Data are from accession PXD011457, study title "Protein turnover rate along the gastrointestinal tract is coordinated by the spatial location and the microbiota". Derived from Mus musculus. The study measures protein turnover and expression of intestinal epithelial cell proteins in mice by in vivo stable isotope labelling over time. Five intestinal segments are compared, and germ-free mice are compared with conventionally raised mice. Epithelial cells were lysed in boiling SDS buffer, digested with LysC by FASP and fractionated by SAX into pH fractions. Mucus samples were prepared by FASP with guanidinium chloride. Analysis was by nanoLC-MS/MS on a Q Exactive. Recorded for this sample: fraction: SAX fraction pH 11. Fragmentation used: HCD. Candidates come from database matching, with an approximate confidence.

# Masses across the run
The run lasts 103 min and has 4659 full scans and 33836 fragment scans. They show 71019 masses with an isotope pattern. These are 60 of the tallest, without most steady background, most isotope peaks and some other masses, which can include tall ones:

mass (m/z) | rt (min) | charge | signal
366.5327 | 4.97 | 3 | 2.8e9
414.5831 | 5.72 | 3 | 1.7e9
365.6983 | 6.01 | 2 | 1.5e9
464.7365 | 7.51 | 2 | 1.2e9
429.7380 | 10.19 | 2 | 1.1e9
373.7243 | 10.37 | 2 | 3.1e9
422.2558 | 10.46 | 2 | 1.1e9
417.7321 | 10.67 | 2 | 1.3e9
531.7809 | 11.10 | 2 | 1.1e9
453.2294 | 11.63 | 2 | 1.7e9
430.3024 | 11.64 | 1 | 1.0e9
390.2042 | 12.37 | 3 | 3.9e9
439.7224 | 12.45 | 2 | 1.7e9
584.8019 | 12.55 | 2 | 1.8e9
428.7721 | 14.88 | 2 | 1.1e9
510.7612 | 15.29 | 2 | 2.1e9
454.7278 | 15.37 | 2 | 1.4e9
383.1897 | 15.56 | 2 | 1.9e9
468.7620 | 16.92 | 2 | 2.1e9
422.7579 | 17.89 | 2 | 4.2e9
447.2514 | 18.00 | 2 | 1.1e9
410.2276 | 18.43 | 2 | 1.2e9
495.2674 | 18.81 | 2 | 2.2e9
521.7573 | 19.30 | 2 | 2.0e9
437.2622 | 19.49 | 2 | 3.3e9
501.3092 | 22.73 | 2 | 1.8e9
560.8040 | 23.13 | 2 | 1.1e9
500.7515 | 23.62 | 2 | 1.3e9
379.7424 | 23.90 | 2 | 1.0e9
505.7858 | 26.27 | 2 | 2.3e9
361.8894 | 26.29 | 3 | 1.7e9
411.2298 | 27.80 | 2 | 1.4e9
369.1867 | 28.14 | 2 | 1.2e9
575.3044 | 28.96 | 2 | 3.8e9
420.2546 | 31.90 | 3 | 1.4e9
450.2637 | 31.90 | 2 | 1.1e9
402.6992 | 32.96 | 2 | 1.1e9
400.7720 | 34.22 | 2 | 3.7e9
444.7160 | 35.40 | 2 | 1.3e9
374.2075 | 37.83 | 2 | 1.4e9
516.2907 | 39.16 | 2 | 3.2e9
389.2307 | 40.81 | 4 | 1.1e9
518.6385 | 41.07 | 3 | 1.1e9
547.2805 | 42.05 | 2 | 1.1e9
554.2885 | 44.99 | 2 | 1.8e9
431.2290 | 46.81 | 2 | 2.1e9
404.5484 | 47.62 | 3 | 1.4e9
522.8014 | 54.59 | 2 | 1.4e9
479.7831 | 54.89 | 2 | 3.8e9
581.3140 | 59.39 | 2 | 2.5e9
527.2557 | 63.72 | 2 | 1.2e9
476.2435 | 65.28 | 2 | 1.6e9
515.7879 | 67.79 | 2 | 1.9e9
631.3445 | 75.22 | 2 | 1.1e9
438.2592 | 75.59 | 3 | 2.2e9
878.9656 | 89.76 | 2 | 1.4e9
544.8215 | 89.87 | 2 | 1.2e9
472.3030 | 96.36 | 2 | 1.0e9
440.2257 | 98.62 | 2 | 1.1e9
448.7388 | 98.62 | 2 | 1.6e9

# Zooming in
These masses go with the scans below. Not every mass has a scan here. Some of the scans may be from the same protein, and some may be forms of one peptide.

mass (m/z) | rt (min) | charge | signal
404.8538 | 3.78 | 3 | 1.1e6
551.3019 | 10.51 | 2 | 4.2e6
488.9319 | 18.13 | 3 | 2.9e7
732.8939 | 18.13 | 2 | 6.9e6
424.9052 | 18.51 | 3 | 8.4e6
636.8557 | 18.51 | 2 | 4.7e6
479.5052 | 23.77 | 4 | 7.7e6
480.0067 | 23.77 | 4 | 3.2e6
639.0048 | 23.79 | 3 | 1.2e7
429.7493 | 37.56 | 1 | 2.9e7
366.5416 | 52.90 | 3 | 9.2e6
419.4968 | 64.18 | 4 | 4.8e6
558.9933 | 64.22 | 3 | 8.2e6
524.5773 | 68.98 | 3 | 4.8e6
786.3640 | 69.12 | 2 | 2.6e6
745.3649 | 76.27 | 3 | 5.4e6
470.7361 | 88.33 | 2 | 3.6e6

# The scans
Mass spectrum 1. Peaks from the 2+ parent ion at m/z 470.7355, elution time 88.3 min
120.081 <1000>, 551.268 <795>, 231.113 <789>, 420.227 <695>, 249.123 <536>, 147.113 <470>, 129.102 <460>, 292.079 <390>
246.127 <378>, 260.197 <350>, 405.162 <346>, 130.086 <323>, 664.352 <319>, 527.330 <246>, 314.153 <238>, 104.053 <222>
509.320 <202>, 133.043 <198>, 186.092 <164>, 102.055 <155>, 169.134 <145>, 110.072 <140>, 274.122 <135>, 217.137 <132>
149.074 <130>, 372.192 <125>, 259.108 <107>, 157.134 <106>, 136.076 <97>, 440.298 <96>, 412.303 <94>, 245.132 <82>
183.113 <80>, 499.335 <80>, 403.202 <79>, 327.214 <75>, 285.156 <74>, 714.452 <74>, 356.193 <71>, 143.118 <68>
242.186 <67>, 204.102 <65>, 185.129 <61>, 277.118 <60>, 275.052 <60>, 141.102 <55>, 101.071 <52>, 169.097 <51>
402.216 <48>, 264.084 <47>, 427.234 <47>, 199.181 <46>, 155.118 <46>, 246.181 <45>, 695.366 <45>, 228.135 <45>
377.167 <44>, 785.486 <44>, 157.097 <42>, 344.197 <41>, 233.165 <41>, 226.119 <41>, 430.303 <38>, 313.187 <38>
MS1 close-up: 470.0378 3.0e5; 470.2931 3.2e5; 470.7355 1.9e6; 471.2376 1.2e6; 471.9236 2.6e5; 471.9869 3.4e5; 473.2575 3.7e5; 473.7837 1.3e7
Top hit: EFLMC[Carbamidomethyl]LK
How sure: secure, 99%
From: Interferon gamma receptor 1 (Ifngr1, P15261)
Fragment annotation: a1 = 102.055 | imm. M = 104.053 | imm. F = 120.081 | y1-H2O = 129.102 | y1-NH3 = 130.086 | imm. C(cam) = 133.043 | y1 = 147.113 | internal LM-CO = 217.137 | y2-H2O = 242.186 | internal LM = 245.132 | internal C[Carbamidomethyl]L-CO = 246.127 | a2 = 249.123 | b2-H2O = 259.108 | y2 = 260.197 | internal MC[Carbamidomethyl]-CO = 264.084 | internal C[Carbamidomethyl]L = 274.122 | b2 = 277.118 | internal MC[Carbamidomethyl] = 292.079 | b3-H2O = 372.192 | y3-H2O = 402.216 | y3-NH3 = 403.202 | internal LMC[Carbamidomethyl] = 405.162 | y3 = 420.227 | y4 = 551.268 | y5 = 664.352

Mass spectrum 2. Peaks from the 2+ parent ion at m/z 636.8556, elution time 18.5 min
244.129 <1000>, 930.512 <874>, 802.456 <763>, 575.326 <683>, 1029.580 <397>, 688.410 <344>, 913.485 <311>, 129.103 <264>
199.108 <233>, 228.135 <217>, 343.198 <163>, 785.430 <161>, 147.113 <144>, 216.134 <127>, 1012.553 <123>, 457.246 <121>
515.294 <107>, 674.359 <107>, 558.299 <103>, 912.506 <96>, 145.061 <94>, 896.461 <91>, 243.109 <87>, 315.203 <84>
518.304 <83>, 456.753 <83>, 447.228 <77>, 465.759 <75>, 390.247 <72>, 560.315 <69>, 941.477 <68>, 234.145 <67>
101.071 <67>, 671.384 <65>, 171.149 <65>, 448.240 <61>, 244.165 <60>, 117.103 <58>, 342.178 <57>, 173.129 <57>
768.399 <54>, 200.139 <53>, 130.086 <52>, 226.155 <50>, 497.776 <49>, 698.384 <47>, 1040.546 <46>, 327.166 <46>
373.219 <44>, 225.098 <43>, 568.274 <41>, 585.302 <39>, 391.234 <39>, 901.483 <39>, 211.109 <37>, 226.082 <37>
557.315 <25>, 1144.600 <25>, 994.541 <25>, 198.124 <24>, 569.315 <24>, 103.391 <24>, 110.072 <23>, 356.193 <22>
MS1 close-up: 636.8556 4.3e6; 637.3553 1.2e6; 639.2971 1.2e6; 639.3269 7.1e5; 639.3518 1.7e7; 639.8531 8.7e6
Top hit: SGVVQNIGQRSK
How sure: secure, 99%
From: Small ribosomal subunit protein uS5m (Mrps5, Q99N87)
Fragment annotation: imm. Q = 101.071 | y1-H2O = 129.103 | y1-NH3 = 130.086 | b2 = 145.061 | y1 = 147.113 | internal VQ-CO = 200.139 | a3 = 216.134 | internal VQ = 228.135 | y2 = 234.145 | internal QN = 243.109 | b3 = 244.129 | a4 = 315.203 | internal VQN = 342.178 | b4 = 343.198 | internal QNI = 356.193 | y3-NH3 = 373.219 | y3 = 390.247 | y8-H2O²⁺ = 456.753 | y8-NH3²⁺ = 457.246 | y8²⁺ = 465.759 | y9²⁺ = 515.294 | y4 = 518.304 | y5-H2O = 557.315 | y5-NH3 = 558.299 | b6-NH3 = 568.274 | y5 = 575.326 | b6 = 585.302 | y6-NH3 = 671.384 | y6 = 688.410 | b7 = 698.384 | y7-NH3 = 785.430 | y7 = 802.456 | y8-H2O = 912.506 | y8-NH3 = 913.485 | y8 = 930.512 | y9-NH3 = 1012.553 | y9 = 1029.580

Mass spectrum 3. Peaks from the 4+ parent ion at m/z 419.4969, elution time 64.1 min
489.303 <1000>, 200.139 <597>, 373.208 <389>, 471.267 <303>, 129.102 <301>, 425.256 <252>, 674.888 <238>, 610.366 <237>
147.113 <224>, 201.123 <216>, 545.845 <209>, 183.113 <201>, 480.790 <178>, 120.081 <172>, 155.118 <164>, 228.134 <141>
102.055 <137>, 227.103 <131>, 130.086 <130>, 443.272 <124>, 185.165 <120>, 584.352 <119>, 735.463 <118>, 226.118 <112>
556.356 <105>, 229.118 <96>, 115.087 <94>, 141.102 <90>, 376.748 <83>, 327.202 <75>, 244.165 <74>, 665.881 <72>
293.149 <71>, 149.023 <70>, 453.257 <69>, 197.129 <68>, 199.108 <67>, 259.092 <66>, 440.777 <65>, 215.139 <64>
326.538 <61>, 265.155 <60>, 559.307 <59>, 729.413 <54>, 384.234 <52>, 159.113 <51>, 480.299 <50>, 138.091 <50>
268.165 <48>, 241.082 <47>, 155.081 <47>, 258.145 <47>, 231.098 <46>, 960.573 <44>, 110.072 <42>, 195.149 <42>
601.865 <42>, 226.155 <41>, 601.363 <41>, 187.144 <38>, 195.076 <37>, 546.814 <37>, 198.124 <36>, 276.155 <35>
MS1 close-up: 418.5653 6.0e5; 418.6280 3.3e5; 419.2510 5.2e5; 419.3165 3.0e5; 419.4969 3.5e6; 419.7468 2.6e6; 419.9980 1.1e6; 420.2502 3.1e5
Top hit: NLVEELPQPRRVPK
How sure: secure, 99%
From: Large ribosomal subunit protein uL13m (Mrpl13, Q9D1P0)
Fragment annotation: imm. E = 102.055 | y1-H2O = 129.102 | y1-NH3 = 130.086 | y1 = 147.113 | internal VP = 197.129 | internal PQ-CO = 198.124 | a2 = 200.139 | internal VE-CO = 201.123 | internal PQ = 226.118 | y2-H2O = 226.155 | b2 = 228.134 | internal VE = 229.118 | internal EE-CO = 231.098 | internal EE-H2O = 241.082 | y2 = 244.165 | internal EE = 259.092 | y8³⁺ = 326.538 | b3 = 327.202 | y6²⁺ = 376.748 | y7²⁺ = 440.777 | y8-NH3²⁺ = 480.790 | y8²⁺ = 489.303 | y9²⁺ = 545.845 | y10-H2O²⁺ = 601.363 | y10-H2O²⁺+i = 601.865 | y10²⁺ = 610.366 | y11-H2O²⁺ = 665.881 | y11²⁺ = 674.888 | y6-NH3 = 735.463 | y8-NH3 = 960.573
Looks chimeric with: RLNSLLSVPEK (3+, m/z 419.25): y2 = 276.155 | y3 = 373.208 | b3 = 384.234 | b4 = 471.267 | y5 = 559.307 | b5 = 584.352

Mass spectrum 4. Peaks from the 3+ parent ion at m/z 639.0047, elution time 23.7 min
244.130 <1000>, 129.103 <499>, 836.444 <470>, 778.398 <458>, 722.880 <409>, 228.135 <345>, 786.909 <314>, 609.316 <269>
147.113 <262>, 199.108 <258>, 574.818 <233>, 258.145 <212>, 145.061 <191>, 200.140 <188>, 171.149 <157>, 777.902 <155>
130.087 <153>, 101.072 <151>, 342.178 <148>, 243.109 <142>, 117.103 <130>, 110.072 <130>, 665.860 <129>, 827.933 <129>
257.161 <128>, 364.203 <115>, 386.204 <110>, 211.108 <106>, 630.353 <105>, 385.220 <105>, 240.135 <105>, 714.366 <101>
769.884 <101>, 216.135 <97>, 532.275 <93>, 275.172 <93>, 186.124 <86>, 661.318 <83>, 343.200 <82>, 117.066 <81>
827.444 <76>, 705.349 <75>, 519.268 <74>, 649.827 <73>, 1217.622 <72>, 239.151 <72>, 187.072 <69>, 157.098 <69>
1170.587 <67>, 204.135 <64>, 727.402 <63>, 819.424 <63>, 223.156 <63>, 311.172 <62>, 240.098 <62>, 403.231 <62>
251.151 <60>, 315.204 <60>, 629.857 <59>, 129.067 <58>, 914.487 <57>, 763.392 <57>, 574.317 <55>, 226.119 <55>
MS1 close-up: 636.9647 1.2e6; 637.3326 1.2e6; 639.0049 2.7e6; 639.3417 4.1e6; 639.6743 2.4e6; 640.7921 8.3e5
Against scan 2, this peptide measures about 642.30 Da heavier. Shared peaks include scan 2's b2, b3, b4 and y1. Shifted by that mass, divided by the ion's charge: scan 2's y5 to 1217.622 (y10 here), y8²⁺ to 786.909 (y13²⁺ here), y9²⁺ to 836.444 (y14²⁺ here).
Top hit: SGVVQNIGQRSKEEQQK
How sure: secure, 99%
From: Small ribosomal subunit protein uS5m (Mrps5, Q99N87)
Fragment annotation: imm. Q = 101.072 | a2 = 117.066 | y1-H2O = 129.103 | y1-NH3 = 130.087 | b2 = 145.061 | y1 = 147.113 | internal GV = 157.098 | internal VQ-CO = 200.140 | a3 = 216.135 | b3-H2O = 226.119 | internal VQ = 228.135 | internal QN = 243.109 | b3 = 244.130 | y2-H2O = 257.161 | y2-NH3 = 258.145 | y2 = 275.172 | a4 = 315.204 | internal VQN = 342.178 | b4 = 343.200 | y3-H2O = 385.220 | y3-NH3 = 386.204 | y3 = 403.231 | y4 = 532.275 | y10²⁺ = 609.316 | y5 = 661.318 | y11²⁺ = 665.860 | y12-NH3²⁺ = 714.366 | y12²⁺ = 722.880 | y13-H2O²⁺ = 777.902 | y13-NH3²⁺ = 778.398 | y13²⁺ = 786.909 | y14-H2O²⁺ = 827.444 | y14-NH3²⁺ = 827.933 | y14²⁺ = 836.444 | y16²⁺ = 914.487 | y10 = 1217.622

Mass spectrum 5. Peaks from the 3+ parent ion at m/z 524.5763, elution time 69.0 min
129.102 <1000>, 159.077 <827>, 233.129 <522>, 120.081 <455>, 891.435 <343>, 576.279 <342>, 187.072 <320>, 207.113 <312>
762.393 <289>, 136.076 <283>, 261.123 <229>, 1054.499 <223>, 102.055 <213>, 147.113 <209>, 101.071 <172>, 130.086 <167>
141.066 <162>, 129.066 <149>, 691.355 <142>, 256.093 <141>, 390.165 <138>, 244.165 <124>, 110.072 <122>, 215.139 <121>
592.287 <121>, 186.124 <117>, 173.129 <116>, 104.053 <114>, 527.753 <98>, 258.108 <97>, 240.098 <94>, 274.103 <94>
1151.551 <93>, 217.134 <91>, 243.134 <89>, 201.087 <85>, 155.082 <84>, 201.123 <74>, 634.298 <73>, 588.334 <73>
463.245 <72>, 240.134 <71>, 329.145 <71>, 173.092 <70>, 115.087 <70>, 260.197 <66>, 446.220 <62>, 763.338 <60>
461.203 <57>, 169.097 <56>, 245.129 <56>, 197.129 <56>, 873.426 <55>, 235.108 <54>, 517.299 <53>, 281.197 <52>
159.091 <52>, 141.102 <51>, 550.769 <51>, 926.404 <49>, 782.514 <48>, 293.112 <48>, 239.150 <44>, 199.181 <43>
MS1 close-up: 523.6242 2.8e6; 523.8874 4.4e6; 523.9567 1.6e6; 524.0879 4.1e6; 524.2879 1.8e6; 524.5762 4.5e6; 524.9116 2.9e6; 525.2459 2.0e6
Top hit: DASFPYEAVERC[Carbamidomethyl]K
How sure: secure, 99%
From: A-kinase anchor protein 1, mitochondrial (Akap1, O08715)
Fragment annotation: imm. E = 102.055 | imm. F = 120.081 | y1-H2O = 129.102 | y1-NH3 = 130.086 | imm. Y = 136.076 | y1 = 147.113 | a2 = 159.077 | internal EA-CO = 173.092 | b2 = 187.072 | internal EA = 201.087 | internal SF-CO = 207.113 | internal FP-CO = 217.134 | internal PY-CO = 233.129 | internal SF = 235.108 | internal FP = 245.129 | b3-H2O = 256.093 | internal PY = 261.123 | b3 = 274.103 | internal YE = 293.112 | internal PYE = 390.165 | y7²⁺ = 446.220 | internal PYEA = 461.203 | y3 = 463.245 | y8²⁺ = 527.753 | y9²⁺ = 576.279 | y4 = 592.287 | y5 = 691.355 | y6 = 762.393 | y7-H2O = 873.426 | y7 = 891.435 | y8 = 1054.499 | y9 = 1151.551

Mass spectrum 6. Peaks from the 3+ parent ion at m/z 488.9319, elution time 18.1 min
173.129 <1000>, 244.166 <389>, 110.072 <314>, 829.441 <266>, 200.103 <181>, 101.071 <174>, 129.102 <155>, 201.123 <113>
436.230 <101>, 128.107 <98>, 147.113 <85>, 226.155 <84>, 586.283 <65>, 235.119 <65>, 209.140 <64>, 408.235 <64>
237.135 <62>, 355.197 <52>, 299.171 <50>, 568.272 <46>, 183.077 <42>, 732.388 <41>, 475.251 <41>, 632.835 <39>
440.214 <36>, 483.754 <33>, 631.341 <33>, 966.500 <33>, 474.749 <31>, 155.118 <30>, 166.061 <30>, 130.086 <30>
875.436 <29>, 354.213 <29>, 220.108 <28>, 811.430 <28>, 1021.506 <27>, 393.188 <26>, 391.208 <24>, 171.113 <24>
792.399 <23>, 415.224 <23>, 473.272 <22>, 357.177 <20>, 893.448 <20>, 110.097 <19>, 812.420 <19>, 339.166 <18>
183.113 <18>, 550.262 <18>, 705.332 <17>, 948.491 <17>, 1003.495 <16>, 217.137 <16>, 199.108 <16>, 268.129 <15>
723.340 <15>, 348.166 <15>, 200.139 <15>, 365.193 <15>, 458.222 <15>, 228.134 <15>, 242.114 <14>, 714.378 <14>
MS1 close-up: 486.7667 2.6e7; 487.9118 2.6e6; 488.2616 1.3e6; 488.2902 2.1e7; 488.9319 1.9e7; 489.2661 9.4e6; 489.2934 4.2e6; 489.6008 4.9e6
Top hit: TVAQVHPTSATQPK
How sure: secure, 99%
From: A-kinase anchor protein 1, mitochondrial (Akap1, O08715)
Fragment annotation: imm. Q = 101.071 | imm. H = 110.072 | y1-H2O = 129.102 | y1-NH3 = 130.086 | y1 = 147.113 | internal VA = 171.113 | a2 = 173.129 | b2-H2O = 183.113 | internal PT = 199.108 | internal AQ = 200.103 | b2 = 201.123 | internal VH-CO = 209.140 | y2-H2O = 226.155 | y4-H2O²⁺ = 228.134 | internal HP = 235.119 | internal VH = 237.135 | y2 = 244.166 | internal VAQ = 299.171 | y3-H2O = 354.213 | y3-NH3 = 355.197 | internal PTSA = 357.177 | internal QVH = 365.193 | y8²⁺ = 415.224 | internal AQVH = 436.230 | internal PTSAT = 458.222 | y4 = 473.272 | y9-H2O²⁺ = 474.749 | y9²⁺ = 483.754 | internal PTSATQ = 586.283 | y6 = 631.341 | y12²⁺ = 632.835 | y7-H2O = 714.378 | y7 = 732.388 | y8-H2O = 811.430 | y8-NH3 = 812.420 | y8 = 829.441 | y9-H2O = 948.491 | y9 = 966.500

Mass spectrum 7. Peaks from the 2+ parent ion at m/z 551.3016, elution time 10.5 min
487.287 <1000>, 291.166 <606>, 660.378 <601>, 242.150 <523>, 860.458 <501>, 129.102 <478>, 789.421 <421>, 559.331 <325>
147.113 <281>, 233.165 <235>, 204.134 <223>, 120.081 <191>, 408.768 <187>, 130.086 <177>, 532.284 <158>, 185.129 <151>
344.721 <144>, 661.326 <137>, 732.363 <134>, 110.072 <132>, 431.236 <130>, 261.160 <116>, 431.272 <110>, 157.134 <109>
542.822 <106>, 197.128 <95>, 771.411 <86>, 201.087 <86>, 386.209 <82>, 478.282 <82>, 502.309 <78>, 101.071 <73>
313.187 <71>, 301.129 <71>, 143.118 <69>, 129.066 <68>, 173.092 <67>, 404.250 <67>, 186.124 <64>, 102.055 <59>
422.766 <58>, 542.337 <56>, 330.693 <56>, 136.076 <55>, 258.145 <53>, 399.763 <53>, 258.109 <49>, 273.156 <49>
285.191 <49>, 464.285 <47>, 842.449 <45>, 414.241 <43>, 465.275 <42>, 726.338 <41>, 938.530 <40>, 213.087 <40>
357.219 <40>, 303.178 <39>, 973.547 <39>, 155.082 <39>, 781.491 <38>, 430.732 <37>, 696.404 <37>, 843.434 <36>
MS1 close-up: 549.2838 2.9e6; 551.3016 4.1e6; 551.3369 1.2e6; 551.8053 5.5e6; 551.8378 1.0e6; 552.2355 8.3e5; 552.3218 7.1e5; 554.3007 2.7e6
Top hit: GALAETGAGARK
How sure: probable, 90%
From: Small ribosomal subunit protein uS5m (Mrps5, Q99N87)
Fragment annotation: a2 = 101.071 | imm. E = 102.055 | b2 = 129.066 | y1-H2O = 129.102 | y1-NH3 = 130.086 | y1 = 147.113 | b3 = 242.150 | a4 = 285.191 | b4 = 313.187 | y7²⁺ = 330.693 | y8-H2O²⁺ = 386.209 | y4-NH3 = 414.241 | y9²⁺ = 430.732 | y4 = 431.272 | y5 = 502.309 | y6 = 559.331 | y7 = 660.378 | y8-H2O = 771.411 | y8 = 789.421 | y9-H2O = 842.449 | y9-NH3 = 843.434 | y9 = 860.458 | y10 = 973.547

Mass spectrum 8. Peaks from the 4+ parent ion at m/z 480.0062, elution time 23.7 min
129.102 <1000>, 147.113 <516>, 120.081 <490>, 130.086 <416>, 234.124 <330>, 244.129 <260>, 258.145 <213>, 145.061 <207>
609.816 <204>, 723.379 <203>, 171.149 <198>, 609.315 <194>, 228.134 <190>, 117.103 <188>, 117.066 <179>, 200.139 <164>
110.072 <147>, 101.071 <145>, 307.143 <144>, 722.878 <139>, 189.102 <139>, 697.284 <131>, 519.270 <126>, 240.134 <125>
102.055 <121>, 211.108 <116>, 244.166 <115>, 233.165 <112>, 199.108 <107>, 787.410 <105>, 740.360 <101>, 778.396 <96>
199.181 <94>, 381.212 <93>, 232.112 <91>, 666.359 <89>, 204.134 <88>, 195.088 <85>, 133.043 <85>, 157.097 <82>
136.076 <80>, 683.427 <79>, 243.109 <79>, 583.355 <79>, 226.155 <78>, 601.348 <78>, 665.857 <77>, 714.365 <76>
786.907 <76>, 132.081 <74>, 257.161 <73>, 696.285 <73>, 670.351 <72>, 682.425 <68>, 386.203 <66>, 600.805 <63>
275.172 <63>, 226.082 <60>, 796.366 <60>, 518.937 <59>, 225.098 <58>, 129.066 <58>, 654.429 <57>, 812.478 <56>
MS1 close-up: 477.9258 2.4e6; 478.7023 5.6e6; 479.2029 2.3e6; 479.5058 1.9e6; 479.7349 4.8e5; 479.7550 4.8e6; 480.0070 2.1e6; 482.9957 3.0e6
Top hit: SGVVQNIGQRSKEEQQK selected as M+2
How sure: secure, 99%
From: Small ribosomal subunit protein uS5m (Mrps5, Q99N87)
Fragment annotation: imm. Q = 101.071 | imm. E = 102.055 | a2 = 117.066 | y1-H2O = 129.102 | y1-NH3 = 130.086 | b2 = 145.061 | y1 = 147.113 | b3 = 244.129 | y2-H2O = 257.161 | y2-NH3 = 258.145 | y2 = 275.172 | y3-NH3 = 386.203 | y10-NH3²⁺ = 600.805 | y10²⁺ = 609.315 | y10²⁺+i = 609.816 | y11²⁺ = 665.857 | y11²⁺+i = 666.359 | y12-NH3²⁺ = 714.365 | y12²⁺ = 722.878 | y12²⁺+i = 723.379 | y13-NH3²⁺ = 778.396 | y13²⁺ = 786.907 | y13²⁺+i = 787.410

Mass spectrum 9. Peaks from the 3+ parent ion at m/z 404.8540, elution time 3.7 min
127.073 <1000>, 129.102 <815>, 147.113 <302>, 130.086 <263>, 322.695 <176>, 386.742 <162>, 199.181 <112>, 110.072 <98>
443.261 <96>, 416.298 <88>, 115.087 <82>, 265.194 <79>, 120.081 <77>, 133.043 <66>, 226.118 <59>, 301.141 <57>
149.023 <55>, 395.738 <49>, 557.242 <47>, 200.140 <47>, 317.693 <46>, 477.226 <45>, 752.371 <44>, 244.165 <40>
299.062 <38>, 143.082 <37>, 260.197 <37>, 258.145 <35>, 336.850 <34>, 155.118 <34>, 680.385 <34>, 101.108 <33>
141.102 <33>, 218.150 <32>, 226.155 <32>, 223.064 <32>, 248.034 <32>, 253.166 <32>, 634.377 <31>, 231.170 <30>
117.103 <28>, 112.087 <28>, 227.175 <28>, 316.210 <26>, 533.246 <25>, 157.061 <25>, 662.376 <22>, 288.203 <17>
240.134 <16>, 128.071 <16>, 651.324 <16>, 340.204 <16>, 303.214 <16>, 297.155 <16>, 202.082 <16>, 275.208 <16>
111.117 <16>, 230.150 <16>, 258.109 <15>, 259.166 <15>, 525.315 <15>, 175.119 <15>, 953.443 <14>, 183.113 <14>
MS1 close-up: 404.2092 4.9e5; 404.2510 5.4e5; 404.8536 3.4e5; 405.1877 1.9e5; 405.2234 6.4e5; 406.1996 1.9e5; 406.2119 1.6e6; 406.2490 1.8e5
Top hit: VC[Carbamidomethyl]SNTC[Carbamidomethyl]RSTK
How sure: secure, 99%
From: Glucocorticoid modulatory element-binding protein 2 (Gmeb2, P58929) (or a close relative)
Fragment annotation: imm. K = 101.108 | imm. R-NH3 = 112.087 | y1-H2O = 129.102 | y1-NH3 = 130.086 | imm. C(cam) = 133.043 | y1 = 147.113 | y2-H2O = 230.150 | y8²⁺ = 477.226 | y9²⁺ = 557.242 | y5 = 651.324 | y6 = 752.371 | y8 = 953.443

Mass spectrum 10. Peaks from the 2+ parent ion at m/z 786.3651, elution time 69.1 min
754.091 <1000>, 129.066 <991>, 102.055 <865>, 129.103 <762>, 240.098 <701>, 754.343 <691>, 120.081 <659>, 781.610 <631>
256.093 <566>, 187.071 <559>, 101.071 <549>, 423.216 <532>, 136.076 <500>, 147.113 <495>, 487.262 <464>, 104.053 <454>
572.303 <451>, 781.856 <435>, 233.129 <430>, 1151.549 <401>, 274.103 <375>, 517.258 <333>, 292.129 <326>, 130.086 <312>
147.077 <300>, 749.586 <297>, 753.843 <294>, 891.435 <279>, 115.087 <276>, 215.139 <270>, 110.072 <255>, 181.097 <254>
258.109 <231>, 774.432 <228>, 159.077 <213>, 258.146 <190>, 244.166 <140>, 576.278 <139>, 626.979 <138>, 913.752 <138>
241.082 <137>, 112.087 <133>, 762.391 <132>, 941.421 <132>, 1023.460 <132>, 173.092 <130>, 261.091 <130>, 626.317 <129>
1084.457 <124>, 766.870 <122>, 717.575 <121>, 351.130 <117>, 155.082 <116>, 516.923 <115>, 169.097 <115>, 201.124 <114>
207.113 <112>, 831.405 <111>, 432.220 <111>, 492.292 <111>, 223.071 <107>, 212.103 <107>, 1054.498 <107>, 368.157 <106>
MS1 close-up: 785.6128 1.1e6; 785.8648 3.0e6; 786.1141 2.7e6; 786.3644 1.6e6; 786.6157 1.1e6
The same neutral mass as scan 5, in a different charge state and at about the same time. Shared peaks include that scan's b2, b3, y1, y6, y7, y8, y9 and y9²⁺.
Top hit: DASFPYEAVERC[Carbamidomethyl]K
How sure: secure, 99%
From: A-kinase anchor protein 1, mitochondrial (Akap1, O08715)
Fragment annotation: imm. E = 102.055 | imm. R-NH3 = 112.087 | imm. F = 120.081 | y1-H2O = 129.103 | y1-NH3 = 130.086 | imm. Y = 136.076 | y1 = 147.113 | a2 = 159.077 | b2 = 187.071 | b3-H2O = 256.093 | b3 = 274.103 | y9²⁺ = 576.278 | y6 = 762.391 | y7 = 891.435 | y8 = 1054.498 | y9 = 1151.549

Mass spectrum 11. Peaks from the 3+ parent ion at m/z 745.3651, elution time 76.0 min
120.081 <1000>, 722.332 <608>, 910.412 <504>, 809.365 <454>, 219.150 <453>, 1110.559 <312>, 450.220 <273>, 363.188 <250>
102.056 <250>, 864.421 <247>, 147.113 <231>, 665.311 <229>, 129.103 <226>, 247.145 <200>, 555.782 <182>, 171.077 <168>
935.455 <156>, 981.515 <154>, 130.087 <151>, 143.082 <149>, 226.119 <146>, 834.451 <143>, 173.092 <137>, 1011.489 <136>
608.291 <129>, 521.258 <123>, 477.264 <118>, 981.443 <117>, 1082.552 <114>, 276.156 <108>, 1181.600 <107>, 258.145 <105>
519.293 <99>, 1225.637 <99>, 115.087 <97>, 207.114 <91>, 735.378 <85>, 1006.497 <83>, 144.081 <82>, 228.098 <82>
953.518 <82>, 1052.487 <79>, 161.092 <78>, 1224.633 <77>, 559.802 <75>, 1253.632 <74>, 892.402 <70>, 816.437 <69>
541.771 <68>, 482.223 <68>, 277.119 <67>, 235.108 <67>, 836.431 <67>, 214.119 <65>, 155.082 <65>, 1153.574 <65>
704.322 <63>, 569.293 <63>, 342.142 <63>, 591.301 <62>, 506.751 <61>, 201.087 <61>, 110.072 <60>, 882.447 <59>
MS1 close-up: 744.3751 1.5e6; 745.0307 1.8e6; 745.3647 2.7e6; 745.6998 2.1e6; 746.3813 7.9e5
Top hit: VFSVRGTSFEAAATSGGSASSEK selected as M+1
How sure: probable, 90%
From: Electron transfer flavoprotein subunit alpha, mitochondrial (Etfa, Q99LC5)
Fragment annotation: imm. E = 102.056 | internal AA-CO = 115.087 | imm. F = 120.081 | y1-H2O = 129.103 | y1-NH3 = 130.087 | internal AA = 143.082 | y1 = 147.113 | y3-H2O²⁺ = 173.092 | internal EA = 201.087 | internal FS-CO = 207.114 | internal AAA = 214.119 | a2 = 219.150 | internal FS = 235.108 | b2 = 247.145 | y2-H2O = 258.145 | y2 = 276.156 | internal FE = 277.119 | y3 = 363.188 | y4 = 450.220 | y11-H2O²⁺ = 482.223 | y5 = 521.258 | b10²⁺ = 555.782 | b11²⁺ = 591.301 | y6 = 608.291 | y7 = 665.311 | y8-H2O = 704.322 | y8 = 722.332 | y9 = 809.365 | b8-H2O = 816.437 | b8 = 834.451 | y10-H2O = 892.402 | y10 = 910.412 | a9 = 953.518 | y11 = 981.443 | b9 = 981.515 | y12 = 1052.487 | b10 = 1110.559 | b11 = 1181.600

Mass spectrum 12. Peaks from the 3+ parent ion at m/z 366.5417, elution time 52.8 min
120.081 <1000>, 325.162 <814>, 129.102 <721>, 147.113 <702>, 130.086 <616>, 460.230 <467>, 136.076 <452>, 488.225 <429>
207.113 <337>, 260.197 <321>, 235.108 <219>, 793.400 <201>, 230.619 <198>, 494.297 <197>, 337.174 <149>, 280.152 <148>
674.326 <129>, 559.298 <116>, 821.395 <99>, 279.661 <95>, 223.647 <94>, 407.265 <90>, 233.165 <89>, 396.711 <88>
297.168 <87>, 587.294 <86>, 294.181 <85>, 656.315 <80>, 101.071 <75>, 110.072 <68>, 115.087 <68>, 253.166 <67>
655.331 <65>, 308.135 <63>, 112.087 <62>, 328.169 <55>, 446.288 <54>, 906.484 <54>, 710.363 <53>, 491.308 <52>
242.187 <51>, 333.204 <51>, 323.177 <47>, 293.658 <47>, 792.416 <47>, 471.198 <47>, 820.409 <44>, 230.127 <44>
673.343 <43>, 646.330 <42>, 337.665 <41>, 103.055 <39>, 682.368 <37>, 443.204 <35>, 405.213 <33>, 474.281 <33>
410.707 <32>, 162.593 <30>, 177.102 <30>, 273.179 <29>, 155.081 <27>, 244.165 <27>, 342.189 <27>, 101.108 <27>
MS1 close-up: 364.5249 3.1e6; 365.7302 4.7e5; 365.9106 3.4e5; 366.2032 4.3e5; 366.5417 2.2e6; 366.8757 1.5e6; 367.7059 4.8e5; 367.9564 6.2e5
Top hit: QGRYVSFLK
How sure: secure, 99%
From: A-kinase anchor protein 1, mitochondrial (Akap1, O08715)
Fragment annotation: a1 = 101.071 | imm. K = 101.108 | imm. R-NH3 = 112.087 | imm. F = 120.081 | y1-H2O = 129.102 | y1-NH3 = 130.086 | imm. Y = 136.076 | y1 = 147.113 | b3-H2O²⁺ = 162.593 | internal SF-CO = 207.113 | internal SF = 235.108 | y2-H2O = 242.187 | y2 = 260.197 | b5-H2O²⁺ = 293.658 | b3-NH3 = 325.162 | b6-H2O²⁺ = 337.174 | b6-NH3²⁺ = 337.665 | b3 = 342.189 | y3 = 407.265 | b7-H2O²⁺ = 410.707 | b4-NH3 = 488.225 | y4 = 494.297 | b5-NH3 = 587.294 | b6-H2O = 673.343 | b6-NH3 = 674.326 | b7-H2O = 820.409 | b7-NH3 = 821.395

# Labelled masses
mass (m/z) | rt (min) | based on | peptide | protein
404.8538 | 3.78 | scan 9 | VC[Carbamidomethyl]SNTC[Carbamidomethyl]RSTK | Gmeb2 (or a close relative)
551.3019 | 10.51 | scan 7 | GALAETGAGARK | Mrps5
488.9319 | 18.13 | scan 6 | TVAQVHPTSATQPK | Akap1
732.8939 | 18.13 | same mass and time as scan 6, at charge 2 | TVAQVHPTSATQPK | Akap1
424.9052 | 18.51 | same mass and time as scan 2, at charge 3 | SGVVQNIGQRSK | Mrps5
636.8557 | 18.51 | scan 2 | SGVVQNIGQRSK | Mrps5
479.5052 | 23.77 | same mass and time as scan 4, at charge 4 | SGVVQNIGQRSKEEQQK | Mrps5
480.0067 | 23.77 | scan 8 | SGVVQNIGQRSKEEQQK selected as M+2 | Mrps5
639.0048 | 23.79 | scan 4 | SGVVQNIGQRSKEEQQK | Mrps5
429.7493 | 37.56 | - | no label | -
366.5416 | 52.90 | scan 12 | QGRYVSFLK | Akap1
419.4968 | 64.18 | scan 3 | NLVEELPQPRRVPK | Mrpl13
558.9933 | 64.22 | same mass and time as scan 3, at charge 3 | NLVEELPQPRRVPK | Mrpl13
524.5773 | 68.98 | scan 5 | DASFPYEAVERC[Carbamidomethyl]K | Akap1
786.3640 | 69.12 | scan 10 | DASFPYEAVERC[Carbamidomethyl]K | Akap1
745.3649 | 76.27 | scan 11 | VFSVRGTSFEAAATSGGSASSEK selected as M+1 | Etfa
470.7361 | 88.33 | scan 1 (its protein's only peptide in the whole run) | EFLMC[Carbamidomethyl]LK | Ifngr1 (rests on one peptide)

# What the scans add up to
- Scans 2, 4, 7 and 8: 3 peptides of Small ribosomal subunit protein uS5m (Mrps5, Q99N87). These scans cover residues 103-114 and 153-169 of its 432 residues.
- Scans 5, 6, 10 and 12: 3 peptides of A-kinase anchor protein 1, mitochondrial (Akap1, O08715). These scans cover residues 149-161, 333-346 and 580-588 of its 857 residues.